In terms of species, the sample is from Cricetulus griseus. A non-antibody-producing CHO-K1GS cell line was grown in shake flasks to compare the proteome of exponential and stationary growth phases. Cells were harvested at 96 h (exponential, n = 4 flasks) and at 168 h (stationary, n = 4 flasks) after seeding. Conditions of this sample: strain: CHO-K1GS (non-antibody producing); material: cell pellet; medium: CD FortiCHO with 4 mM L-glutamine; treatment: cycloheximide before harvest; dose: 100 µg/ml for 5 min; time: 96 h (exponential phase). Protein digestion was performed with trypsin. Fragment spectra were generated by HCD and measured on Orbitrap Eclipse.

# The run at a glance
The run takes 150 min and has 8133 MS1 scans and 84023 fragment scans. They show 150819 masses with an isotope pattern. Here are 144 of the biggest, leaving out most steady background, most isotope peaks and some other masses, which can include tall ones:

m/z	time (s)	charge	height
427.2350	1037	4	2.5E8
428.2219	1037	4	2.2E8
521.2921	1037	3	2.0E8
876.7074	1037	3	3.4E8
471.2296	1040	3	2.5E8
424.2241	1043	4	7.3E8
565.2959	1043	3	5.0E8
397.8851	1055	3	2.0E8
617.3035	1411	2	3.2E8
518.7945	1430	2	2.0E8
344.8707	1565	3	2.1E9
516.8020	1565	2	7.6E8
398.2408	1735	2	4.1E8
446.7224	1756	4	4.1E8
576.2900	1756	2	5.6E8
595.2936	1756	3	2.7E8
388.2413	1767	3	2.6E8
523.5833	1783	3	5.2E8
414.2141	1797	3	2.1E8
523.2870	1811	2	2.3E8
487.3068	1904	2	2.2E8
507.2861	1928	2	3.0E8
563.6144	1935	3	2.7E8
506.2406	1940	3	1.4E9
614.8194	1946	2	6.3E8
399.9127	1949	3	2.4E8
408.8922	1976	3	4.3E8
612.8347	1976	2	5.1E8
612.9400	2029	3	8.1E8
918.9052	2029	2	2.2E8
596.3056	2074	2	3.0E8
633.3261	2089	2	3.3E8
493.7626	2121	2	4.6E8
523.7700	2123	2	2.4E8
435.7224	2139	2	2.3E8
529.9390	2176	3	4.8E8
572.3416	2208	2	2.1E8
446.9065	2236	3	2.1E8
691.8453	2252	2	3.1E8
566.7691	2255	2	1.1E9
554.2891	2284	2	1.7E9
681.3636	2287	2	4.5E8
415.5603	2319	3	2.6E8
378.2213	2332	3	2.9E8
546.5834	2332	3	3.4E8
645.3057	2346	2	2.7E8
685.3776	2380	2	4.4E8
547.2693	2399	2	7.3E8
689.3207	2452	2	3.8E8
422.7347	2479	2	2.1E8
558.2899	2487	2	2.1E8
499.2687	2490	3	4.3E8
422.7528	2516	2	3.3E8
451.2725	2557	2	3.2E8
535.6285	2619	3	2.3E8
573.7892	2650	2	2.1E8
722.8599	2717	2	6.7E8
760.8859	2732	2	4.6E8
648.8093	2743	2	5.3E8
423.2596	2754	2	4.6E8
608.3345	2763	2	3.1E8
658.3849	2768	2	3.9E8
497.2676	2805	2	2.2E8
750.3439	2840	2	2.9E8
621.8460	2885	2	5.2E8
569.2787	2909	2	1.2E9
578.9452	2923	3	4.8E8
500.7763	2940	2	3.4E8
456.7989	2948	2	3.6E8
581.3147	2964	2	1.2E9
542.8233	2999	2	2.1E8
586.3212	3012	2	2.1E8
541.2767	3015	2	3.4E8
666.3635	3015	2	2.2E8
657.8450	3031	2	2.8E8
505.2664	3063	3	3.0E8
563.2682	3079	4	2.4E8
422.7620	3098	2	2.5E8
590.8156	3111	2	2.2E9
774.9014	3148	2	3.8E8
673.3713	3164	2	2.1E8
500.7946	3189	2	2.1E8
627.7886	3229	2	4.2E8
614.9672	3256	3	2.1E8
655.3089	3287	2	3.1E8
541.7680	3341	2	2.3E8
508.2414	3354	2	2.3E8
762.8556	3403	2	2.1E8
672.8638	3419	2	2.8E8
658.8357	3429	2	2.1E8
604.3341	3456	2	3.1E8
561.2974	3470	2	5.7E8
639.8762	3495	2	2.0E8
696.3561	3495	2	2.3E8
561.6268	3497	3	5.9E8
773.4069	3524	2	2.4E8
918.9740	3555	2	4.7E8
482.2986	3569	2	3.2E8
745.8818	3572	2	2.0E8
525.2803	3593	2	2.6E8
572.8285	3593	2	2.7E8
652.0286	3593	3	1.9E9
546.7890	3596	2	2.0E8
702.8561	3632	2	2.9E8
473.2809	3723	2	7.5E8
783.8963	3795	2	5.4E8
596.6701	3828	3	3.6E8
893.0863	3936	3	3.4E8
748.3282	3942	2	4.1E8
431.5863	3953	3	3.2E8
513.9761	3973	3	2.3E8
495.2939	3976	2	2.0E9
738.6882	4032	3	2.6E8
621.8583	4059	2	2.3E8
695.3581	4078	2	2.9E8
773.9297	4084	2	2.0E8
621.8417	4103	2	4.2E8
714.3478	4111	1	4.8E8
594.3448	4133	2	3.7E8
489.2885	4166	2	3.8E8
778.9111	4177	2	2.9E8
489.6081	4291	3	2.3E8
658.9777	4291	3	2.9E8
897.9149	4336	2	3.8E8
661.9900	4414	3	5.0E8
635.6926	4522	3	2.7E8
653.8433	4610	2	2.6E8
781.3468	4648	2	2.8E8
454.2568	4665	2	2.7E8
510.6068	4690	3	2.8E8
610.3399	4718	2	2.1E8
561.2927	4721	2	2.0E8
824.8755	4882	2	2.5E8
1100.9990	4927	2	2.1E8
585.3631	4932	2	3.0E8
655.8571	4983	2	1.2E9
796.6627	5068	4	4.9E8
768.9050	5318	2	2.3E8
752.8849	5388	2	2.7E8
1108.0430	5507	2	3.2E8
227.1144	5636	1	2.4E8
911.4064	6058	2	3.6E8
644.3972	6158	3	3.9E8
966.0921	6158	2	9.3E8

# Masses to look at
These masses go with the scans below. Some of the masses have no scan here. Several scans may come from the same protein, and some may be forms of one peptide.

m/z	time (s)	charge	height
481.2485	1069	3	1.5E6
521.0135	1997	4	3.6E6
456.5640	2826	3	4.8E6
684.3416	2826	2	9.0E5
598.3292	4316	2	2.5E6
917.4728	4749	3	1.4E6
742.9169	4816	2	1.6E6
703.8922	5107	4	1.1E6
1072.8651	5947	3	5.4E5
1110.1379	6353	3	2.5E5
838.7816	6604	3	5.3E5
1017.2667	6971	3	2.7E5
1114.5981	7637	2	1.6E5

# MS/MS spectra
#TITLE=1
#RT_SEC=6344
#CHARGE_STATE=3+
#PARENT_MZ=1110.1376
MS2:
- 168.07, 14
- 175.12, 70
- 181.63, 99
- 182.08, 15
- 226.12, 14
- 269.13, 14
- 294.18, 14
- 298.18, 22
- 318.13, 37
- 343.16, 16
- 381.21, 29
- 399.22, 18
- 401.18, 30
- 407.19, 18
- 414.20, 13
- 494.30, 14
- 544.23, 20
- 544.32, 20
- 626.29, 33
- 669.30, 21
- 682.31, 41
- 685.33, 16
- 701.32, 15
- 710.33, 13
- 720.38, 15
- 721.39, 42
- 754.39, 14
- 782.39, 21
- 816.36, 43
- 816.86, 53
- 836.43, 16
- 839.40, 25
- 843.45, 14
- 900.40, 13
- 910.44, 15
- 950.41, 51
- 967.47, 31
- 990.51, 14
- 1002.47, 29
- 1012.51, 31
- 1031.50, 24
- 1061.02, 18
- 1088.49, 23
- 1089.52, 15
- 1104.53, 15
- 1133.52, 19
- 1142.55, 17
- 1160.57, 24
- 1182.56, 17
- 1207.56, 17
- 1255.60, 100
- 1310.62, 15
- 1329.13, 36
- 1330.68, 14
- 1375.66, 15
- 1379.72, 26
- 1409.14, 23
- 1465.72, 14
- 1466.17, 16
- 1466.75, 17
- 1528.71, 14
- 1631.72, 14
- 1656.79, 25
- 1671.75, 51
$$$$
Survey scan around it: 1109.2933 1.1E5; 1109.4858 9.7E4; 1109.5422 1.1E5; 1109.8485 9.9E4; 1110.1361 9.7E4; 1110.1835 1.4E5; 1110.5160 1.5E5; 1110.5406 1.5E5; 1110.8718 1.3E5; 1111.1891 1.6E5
Interpreted peaks: 318.13 is y3, 544.23 is y5, 950.41 is y9, 1207.56 is y11, 1631.72 is y15, 816.36 is y15++, 816.86 is y15++ 13C
Best hit: EQDDTAAMLADFIDC[Carbamidomethyl]PPDDEKPPPDPEPDS picked at isotope +1
Match confidence: low, 60%
Other contenders: something unlisted, low, 40%

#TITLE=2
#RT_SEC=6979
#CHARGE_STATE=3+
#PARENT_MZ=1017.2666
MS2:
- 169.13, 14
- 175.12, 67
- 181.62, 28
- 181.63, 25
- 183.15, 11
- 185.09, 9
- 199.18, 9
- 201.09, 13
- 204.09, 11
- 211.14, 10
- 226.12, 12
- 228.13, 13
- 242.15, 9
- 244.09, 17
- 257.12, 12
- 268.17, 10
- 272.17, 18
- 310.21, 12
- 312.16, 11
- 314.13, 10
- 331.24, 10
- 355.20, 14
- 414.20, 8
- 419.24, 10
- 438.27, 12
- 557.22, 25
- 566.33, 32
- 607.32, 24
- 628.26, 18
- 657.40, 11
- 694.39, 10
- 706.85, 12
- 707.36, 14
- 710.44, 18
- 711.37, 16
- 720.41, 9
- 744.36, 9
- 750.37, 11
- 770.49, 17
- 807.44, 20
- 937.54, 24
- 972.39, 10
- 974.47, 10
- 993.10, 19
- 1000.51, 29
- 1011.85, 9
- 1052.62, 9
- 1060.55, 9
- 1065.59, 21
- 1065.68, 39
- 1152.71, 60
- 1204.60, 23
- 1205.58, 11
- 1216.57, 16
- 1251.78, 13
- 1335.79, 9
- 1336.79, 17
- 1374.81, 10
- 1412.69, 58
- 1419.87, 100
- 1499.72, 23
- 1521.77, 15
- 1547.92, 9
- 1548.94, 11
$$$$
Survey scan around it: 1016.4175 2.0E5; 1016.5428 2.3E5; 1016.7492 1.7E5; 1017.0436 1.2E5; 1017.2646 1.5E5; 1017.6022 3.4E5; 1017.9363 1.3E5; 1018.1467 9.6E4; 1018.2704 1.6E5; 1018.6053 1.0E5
Interpreted peaks: 175.12 is y1, 657.40 is y6, 770.49 is y7, 1065.68 is y10, 1152.71 is y11, 1251.78 is y12, 1419.87 is y14, 710.44 is y14++, 1547.92 is y15, 993.10 is y19++, 226.12 is b3, 711.37 is b8, 937.54 is b10, 1065.59 is b11, 1374.81 is b14, 242.15 is internal-GAI, 257.12 is internal-QGA, 268.17 is internal-PAV, 310.21 is internal-PLV, 355.20 is internal-PAVS, 438.27 is internal-QPLV, 566.33 is internal-PLVQQ
Best hit: AGPPSTTVLLQPLVQQPAVSPVVLIQGAIR
Match confidence: high, 90%

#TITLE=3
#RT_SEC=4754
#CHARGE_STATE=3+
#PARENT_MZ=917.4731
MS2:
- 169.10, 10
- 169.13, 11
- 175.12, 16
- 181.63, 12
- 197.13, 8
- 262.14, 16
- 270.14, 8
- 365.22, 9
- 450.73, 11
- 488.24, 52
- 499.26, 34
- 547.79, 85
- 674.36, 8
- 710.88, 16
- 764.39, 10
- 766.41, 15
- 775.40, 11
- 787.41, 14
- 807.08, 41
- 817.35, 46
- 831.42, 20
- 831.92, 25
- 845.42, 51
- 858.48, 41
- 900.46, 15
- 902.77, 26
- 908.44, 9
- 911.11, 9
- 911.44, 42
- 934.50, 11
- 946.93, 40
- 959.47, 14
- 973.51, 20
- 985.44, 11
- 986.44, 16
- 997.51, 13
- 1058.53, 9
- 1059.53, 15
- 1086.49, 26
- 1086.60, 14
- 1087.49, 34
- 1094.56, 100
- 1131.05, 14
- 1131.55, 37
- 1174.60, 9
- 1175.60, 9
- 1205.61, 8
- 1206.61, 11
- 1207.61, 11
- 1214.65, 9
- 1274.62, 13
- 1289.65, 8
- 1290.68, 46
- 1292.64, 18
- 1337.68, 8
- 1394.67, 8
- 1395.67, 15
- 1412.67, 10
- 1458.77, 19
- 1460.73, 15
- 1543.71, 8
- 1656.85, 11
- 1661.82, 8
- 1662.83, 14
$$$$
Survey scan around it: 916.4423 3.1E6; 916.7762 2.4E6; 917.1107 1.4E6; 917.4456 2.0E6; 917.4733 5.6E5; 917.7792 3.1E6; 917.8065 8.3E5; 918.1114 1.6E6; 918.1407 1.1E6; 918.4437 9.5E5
Interpreted peaks: 175.12 is y1, 674.36 is y6, 900.46 is y8, 450.73 is y8++, 997.51 is y9, 499.26 is y9++, 1094.56 is y10, 547.79 is y10++, 1290.68 is y12, 1458.77 is y14, 197.13 is b2, 766.41 is b8, 934.50 is b10, 1292.64 is b13, 1460.73 is b15, 1656.85 is b17, 1274.62 is b13-H2O, 169.13 is a2, 270.14 is internal-TPA, 365.22 is internal-PAPV
Best hit: VPPLQSSGPAC[Carbamidomethyl]PTPAPVPPPEAPSPFR
Match confidence: high, 90%

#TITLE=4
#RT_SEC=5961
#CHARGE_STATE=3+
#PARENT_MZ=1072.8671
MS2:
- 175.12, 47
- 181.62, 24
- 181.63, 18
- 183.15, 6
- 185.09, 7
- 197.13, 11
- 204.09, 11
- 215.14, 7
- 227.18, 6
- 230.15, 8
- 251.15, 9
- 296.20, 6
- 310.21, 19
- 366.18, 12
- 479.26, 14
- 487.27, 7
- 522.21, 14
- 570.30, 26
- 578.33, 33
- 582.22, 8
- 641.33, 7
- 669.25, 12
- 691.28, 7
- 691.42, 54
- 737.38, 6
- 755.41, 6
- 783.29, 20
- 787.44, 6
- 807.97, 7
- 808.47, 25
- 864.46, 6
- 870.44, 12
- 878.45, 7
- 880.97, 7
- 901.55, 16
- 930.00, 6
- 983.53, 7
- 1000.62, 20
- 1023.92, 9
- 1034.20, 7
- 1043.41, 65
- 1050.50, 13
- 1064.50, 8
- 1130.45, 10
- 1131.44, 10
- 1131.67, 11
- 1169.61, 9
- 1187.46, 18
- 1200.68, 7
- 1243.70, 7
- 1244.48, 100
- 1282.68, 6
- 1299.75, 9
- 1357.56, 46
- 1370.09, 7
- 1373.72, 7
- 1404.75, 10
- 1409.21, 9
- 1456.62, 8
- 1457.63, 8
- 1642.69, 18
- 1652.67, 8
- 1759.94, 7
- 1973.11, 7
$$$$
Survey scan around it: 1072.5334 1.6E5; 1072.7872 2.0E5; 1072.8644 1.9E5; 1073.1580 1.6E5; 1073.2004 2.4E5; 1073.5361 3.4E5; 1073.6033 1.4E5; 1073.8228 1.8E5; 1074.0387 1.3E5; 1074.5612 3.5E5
Interpreted peaks: 175.12 is y1, 582.22 is y4, 669.25 is y5, 783.29 is y6, 1043.41 is y8, 522.21 is y8++, 1187.46 is y10, 1244.48 is y11, 1357.56 is y12, 1456.62 is y13, 1642.69 is y15, 251.15 is b2, 366.18 is b3, 479.26 is b4, 578.33 is b5, 691.42 is b6, 901.55 is b8, 1000.62 is b9, 1131.67 is b10, 787.44 is b14++, 1759.94 is b16, 930.00 is b17++, 1200.68 is b11-H2O, 1299.75 is b12-H2O, 185.09 is internal-SP, 310.21 is internal-VLP, 1457.63 is y13 13C
Best hit: LHDLVLPLVMSVQQGEVLGGSPYNSSC[Carbamidomethyl]C[Carbamidomethyl]R picked at isotope +1
Match confidence: very high, 99%

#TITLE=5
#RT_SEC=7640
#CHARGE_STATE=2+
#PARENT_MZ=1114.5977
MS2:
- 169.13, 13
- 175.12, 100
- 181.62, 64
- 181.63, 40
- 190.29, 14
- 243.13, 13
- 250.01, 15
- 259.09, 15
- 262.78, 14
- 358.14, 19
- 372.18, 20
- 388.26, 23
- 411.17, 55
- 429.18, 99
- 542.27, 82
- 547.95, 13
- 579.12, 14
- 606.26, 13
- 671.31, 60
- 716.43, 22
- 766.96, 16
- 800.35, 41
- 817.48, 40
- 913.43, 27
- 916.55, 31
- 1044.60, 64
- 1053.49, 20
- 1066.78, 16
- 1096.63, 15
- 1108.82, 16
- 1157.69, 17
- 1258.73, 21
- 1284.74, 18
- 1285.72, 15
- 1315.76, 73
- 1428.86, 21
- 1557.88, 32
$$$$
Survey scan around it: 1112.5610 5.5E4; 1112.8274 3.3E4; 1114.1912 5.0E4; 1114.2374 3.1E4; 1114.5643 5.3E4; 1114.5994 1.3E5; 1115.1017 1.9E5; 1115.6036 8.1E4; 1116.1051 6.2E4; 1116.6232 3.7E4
Interpreted peaks: 388.26 is y3, 716.43 is y6, 817.48 is y7, 916.55 is y8, 1044.60 is y9, 1157.69 is y10, 1258.73 is y11, 1315.76 is y12, 1428.86 is y13, 1557.88 is y14, 358.14 is b3, 429.18 is b4, 542.27 is b5, 671.31 is b6, 800.35 is b7, 913.43 is b8, 411.17 is b4-H2O, 1053.49 is b10-H2O, 243.13 is internal-LE, 259.09 is internal-EE, 372.18 is internal-LEE
Best hit: C[Pyro-carbamidomethyl]LTALEELGTLQVTSQILQK
Match confidence: moderate, 70%
Other contenders: something unlisted, very low, 30%

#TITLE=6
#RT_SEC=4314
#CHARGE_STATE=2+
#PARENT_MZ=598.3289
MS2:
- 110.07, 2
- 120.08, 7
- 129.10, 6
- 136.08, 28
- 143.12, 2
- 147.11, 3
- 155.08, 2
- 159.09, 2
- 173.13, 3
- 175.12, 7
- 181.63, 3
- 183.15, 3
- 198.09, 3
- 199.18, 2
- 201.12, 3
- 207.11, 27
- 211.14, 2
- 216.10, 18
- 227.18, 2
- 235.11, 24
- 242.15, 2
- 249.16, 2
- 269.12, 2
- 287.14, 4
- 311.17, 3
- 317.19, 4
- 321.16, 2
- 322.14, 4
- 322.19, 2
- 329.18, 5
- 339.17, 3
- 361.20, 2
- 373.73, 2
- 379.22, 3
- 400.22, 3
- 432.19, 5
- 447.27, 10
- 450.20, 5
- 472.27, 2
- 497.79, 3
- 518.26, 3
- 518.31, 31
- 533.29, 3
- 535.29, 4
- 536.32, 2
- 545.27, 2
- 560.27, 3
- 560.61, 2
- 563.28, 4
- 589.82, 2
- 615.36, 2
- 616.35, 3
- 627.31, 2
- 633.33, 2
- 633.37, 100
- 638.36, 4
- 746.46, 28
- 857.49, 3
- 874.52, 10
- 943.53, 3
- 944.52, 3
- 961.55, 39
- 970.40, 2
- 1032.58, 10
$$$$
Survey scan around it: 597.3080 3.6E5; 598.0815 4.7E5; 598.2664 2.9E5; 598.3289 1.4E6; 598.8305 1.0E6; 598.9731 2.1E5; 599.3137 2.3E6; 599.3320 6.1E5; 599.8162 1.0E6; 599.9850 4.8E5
Interpreted peaks: 175.12 is y1, 322.19 is y2, 536.32 is y4, 633.37 is y5, 317.19 is y5++, 746.46 is y6, 373.73 is y6++, 874.52 is y7, 961.55 is y8, 1032.58 is y9, 235.11 is b2, 322.14 is b3, 450.20 is b4, 563.28 is b5, 518.31 is y4-H2O, 615.36 is y5-H2O, 616.35 is y5-NH3, 857.49 is y7-NH3, 943.53 is y8-H2O, 944.52 is y8-NH3, 472.27 is y8-H2O++, 432.19 is b4-H2O, 545.27 is b5-H2O, 207.11 is a2, 535.29 is a5, 183.15 is internal-LP-CO, 198.09 is internal-SQ-H2O, 211.14 is internal-LP, 216.10 is internal-SQ, 242.15 is internal-QL, 269.12 is internal-ASQ-H2O, 287.14 is internal-ASQ, 311.17 is internal-SQL-H2O, 329.18 is internal-SQL, 400.22 is internal-ASQL, 120.08 is immonium F, 136.08 is immonium Y
Best hit: YASQLPTLFR
Match confidence: very high, 99%

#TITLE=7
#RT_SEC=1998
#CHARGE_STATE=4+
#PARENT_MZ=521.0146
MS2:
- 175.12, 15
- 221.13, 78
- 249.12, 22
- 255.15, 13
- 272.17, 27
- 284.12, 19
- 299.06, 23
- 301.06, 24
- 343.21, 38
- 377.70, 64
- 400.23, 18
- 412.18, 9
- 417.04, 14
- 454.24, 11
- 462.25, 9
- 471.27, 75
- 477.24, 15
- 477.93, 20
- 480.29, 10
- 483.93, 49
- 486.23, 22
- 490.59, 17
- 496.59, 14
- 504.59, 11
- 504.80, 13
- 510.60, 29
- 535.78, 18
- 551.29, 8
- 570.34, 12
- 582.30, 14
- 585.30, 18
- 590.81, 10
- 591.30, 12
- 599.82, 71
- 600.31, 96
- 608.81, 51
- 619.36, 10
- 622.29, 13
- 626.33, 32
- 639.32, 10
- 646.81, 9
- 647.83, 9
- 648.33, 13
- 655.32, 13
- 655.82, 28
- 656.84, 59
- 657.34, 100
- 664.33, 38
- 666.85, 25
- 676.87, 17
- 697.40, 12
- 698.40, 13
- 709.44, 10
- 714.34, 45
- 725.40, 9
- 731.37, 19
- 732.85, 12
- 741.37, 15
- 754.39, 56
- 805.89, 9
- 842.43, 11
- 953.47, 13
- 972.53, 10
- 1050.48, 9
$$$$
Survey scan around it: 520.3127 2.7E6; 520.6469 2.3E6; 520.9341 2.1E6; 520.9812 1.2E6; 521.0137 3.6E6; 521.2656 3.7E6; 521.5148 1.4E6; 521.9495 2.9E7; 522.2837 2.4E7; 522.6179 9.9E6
Interpreted peaks: 175.12 is y1, 272.17 is y2, 343.21 is y3, 471.27 is y4, 600.31 is y5, 657.34 is y6, 754.39 is y7, 377.70 is y7++, 486.23 is b4, 585.30 is b5, 714.34 is b6, 842.43 is b7, 535.78 is b9++, 664.33 is b11++, 741.37 is b13++, 805.89 is b14++, 255.15 is y2-NH3, 454.24 is y4-NH3, 582.30 is y5-H2O, 639.32 is y6-H2O, 462.25 is b8-H2O++, 655.32 is b11-H2O++, 655.82 is b11-NH3++, 732.85 is b13-NH3++, 284.12 is internal-PGE, 412.18 is internal-EQPG
Best hit: DRVDVEKVEEQPGEQAPR
Match confidence: very high, 99%

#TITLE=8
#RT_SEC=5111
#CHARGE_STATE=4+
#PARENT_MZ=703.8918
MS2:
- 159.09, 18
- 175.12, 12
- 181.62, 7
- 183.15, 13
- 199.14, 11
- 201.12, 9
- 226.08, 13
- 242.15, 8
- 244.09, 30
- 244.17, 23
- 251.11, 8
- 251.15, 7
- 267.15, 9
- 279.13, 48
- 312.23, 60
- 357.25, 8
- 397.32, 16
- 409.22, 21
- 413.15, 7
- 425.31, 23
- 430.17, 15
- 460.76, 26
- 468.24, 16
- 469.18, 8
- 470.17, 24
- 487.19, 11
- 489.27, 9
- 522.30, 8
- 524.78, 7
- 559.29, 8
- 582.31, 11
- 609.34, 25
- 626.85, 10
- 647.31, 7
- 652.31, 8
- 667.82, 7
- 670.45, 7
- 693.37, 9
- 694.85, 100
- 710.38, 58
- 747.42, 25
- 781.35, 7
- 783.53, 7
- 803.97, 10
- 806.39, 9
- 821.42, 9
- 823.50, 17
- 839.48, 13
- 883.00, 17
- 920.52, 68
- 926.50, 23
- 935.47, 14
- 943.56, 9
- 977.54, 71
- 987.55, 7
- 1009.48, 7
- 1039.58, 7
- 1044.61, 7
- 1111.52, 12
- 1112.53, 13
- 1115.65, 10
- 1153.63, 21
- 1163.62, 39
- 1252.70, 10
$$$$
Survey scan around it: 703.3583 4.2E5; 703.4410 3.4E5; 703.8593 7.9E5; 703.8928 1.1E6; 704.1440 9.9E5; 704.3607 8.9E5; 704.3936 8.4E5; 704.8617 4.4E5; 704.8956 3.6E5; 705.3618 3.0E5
Interpreted peaks: 839.48 is y8, 926.50 is y9, 1039.58 is y10, 1153.63 is y11, 1252.70 is y12, 626.85 is y12++, 747.42 is y15++, 803.97 is y16++, 883.00 is y18++, 251.15 is b2, 409.22 is b4, 693.37 is b8, 821.42 is b9, 935.47 is b10, 468.24 is b10++, 524.78 is b11++, 559.29 is b12-H2O++, 242.15 is internal-ALG
Best hit: LHGTVGGAQNLSALGALVNISNAHLGSIK
Match confidence: high, 90%
Likely also present: QDWGPITSISFR [z=2] - 175.12 is y1, 244.09 is b2, 430.17 is b3, 487.19 is b4, 522.30 is y4, 609.34 is y5, 710.38 is y6, 920.52 is y8, 977.54 is y9, 1163.62 is y10

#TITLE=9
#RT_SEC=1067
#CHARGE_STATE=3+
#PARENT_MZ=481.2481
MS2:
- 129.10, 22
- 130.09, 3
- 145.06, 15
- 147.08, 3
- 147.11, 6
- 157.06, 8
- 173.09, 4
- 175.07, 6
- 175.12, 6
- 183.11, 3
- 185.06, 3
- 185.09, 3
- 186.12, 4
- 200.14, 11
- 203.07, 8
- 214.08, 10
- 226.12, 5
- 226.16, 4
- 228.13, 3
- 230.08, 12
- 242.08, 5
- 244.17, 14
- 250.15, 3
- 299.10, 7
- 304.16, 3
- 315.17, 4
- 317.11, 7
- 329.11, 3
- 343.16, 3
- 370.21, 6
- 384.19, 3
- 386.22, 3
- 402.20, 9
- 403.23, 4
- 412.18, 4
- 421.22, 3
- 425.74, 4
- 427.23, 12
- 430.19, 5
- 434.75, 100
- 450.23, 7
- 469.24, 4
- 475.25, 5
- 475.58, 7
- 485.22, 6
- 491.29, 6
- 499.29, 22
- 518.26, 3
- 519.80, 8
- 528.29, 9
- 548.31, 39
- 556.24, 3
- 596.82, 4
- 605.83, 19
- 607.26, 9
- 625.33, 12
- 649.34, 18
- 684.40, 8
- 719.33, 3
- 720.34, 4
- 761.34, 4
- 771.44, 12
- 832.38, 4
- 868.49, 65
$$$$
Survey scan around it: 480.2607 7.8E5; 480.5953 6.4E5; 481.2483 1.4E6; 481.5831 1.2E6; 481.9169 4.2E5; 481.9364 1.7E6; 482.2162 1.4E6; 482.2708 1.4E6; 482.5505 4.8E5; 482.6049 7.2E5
Interpreted peaks: 147.11 is y1, 244.17 is y2, 499.29 is y5, 250.15 is y5++, 684.40 is y7, 771.44 is y8, 386.22 is y8++, 868.49 is y9, 434.75 is y9++, 491.29 is y10++, 519.80 is y11++, 548.31 is y12++, 605.83 is y13++, 649.34 is y14++, 145.06 is b2, 129.10 is y1-H2O, 130.09 is y1-NH3, 226.16 is y2-H2O, 425.74 is y9-H2O++, 596.82 is y13-H2O++, 214.08 is b3-H2O, 329.11 is b4-H2O, 556.24 is b7-H2O, 475.25 is p-H2O+++, 147.08 is internal-SS-CO, 157.06 is internal-SS-H2O, 175.07 is internal-SS, 185.06 is internal-SD-H2O, 185.09 is internal-PS, 186.12 is internal-GK, 203.07 is internal-SD, 230.08 is internal-DGG, 317.11 is internal-SDGG, 370.21 is internal-PSGK, 475.58 is p-H2O+++ 13C
Best hit: GSSDGGLPSGKPSAPK
Match confidence: very high, 99%
Likely also present: NIDEHANEDVER [z=3] - 175.12 is y1, 228.13 is b2, 304.16 is y2, 343.16 is b3, 403.23 is y3, 518.26 is y4, 761.34 is y6, 832.38 is y7

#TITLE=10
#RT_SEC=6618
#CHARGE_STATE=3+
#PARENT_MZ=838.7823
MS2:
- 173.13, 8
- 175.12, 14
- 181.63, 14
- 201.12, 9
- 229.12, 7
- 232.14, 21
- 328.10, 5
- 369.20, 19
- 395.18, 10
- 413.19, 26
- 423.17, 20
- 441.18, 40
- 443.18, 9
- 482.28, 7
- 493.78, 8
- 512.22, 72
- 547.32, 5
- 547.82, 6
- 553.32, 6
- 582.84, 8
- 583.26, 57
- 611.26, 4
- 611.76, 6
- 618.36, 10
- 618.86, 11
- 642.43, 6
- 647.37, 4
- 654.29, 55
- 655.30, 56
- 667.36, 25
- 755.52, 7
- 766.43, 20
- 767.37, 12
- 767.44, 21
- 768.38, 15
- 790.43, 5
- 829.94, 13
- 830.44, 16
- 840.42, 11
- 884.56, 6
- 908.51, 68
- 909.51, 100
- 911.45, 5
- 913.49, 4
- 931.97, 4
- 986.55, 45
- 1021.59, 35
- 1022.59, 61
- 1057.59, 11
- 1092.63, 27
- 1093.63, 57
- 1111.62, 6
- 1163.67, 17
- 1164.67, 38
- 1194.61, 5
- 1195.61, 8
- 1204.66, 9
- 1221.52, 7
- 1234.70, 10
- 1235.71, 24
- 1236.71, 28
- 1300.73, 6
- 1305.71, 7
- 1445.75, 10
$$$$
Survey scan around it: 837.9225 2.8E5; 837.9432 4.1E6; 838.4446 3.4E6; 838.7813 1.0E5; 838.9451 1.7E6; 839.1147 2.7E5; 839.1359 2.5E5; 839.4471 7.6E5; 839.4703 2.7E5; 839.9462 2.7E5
Interpreted peaks: 175.12 is y1, 642.43 is y6, 755.52 is y7, 884.56 is y8, 1300.73 is y12, 201.12 is b2, 173.13 is a2
Best hit: SIQQVLQSQDSPSTMELAVAILR
Match confidence: high, 90%
Likely also present: VETGVLKPGMVVTFAPVNVTTEVK [z=3] - 229.12 is b2, 790.43 is y7, 986.55 is y9, 1057.59 is y10, 1111.62 is b11, 1204.66 is y11, 1305.71 is y12

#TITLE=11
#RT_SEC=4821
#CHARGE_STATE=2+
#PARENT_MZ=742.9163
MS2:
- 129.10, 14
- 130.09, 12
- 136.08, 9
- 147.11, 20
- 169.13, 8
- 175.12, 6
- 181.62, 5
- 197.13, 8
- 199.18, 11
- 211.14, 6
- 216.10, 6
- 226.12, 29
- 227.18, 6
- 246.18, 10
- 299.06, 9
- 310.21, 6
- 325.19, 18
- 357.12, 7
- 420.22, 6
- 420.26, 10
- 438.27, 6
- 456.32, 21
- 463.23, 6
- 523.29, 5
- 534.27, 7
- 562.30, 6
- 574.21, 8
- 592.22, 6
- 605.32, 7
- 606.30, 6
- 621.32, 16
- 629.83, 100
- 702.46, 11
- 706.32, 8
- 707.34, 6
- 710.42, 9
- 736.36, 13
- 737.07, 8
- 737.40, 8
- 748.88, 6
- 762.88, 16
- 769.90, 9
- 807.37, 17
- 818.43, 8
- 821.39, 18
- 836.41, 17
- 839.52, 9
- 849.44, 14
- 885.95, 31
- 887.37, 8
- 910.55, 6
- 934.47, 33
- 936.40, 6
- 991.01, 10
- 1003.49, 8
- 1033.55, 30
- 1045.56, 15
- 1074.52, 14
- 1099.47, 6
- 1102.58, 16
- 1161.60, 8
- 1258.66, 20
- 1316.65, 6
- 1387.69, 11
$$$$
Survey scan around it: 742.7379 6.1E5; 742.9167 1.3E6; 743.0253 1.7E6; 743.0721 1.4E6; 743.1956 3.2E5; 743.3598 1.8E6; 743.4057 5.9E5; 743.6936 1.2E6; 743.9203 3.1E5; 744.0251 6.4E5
Interpreted peaks: 175.12 is y1, 420.22 is y4, 606.30 is y5, 707.34 is y6, 821.39 is y7, 934.47 is y8, 1033.55 is y9, 1161.60 is y10, 1258.66 is y11, 629.83 is y11++, 227.18 is b2, 621.32 is y11-NH3++, 199.18 is a2, 325.19 is internal-PQV, 438.27 is internal-LPQV
Best hit: LLPQVLNTWSTGR
Match confidence: very high, 99%
Likely also present: QMNMSPPPGNAGPVIMSLEEK [z=3] - 147.11 is y1, 592.22 is b5, 605.32 is y5, 736.36 is y6, 849.44 is y7, 1045.56 is y9, 1102.58 is y10

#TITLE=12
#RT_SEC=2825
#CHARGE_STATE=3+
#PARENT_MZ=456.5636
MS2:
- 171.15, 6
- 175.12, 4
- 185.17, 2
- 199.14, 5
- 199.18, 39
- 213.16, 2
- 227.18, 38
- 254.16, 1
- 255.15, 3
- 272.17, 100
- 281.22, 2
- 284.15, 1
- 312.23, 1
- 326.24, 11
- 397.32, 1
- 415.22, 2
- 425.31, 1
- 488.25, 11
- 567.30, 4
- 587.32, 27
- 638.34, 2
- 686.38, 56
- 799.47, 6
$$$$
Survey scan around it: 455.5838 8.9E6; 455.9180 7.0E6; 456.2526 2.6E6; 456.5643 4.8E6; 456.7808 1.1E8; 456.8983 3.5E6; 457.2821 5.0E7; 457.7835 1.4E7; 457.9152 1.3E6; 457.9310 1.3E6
Interpreted peaks: 175.12 is y1, 567.30 is y5, 284.15 is y5++, 638.34 is y6
Best hit: LDMGEALAPASHR
Match confidence: high, 90%
Likely also present: LLVVTDPR [z=2] - 227.18 is b2, 272.17 is y2, 326.24 is b3, 425.31 is b4, 488.25 is y4, 587.32 is y5, 686.38 is y6, 799.47 is y7

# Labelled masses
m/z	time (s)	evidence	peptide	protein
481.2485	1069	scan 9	GSSDGGLPSGKPSAPK	Pelp1
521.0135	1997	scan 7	DRVDVEKVEEQPGEQAPR	Hdgfl2
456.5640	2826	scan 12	LDMGEALAPASHR	Pelp1
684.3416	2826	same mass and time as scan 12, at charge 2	LDMGEALAPASHR	Pelp1
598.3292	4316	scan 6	YASQLPTLFR	Pelp1
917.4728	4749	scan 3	VPPLQSSGPAC[Carbamidomethyl]PTPAPVPPPEAPSPFR	Pelp1
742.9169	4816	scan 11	LLPQVLNTWSTGR	Pelp1
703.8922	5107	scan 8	LHGTVGGAQNLSALGALVNISNAHLGSIK	Pelp1
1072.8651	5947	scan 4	LHDLVLPLVMSVQQGEVLGGSPYNSSC[Carbamidomethyl]C[Carbamidomethyl]R picked at isotope +1	Pelp1
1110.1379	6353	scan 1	EQDDTAAMLADFIDC[Carbamidomethyl]PPDDEKPPPDPEPDS picked at isotope +1 (uncertain)	Pelp1, if the peptide is right
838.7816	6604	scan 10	SIQQVLQSQDSPSTMELAVAILR	Pelp1
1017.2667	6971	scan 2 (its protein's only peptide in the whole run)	AGPPSTTVLLQPLVQQPAVSPVVLIQGAIR	Atf6b (rests on one peptide)
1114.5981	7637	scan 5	C[Pyro-carbamidomethyl]LTALEELGTLQVTSQILQK (uncertain)	Hdgfl2, if the peptide is right

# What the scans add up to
- Scans 3, 4, 6, 8, 9, 10, 11 and 12: 8 peptides of Proline-, glutamic acid- and leucine-rich protein 1 (Pelp1, A0A8C2LCM9). These scans cover residues 75-103, 134-156, 161-170, 402-414, 481-496, 500-512, 549-577 and 636-662 of its 1141 residues. Scan 1 may belong here too.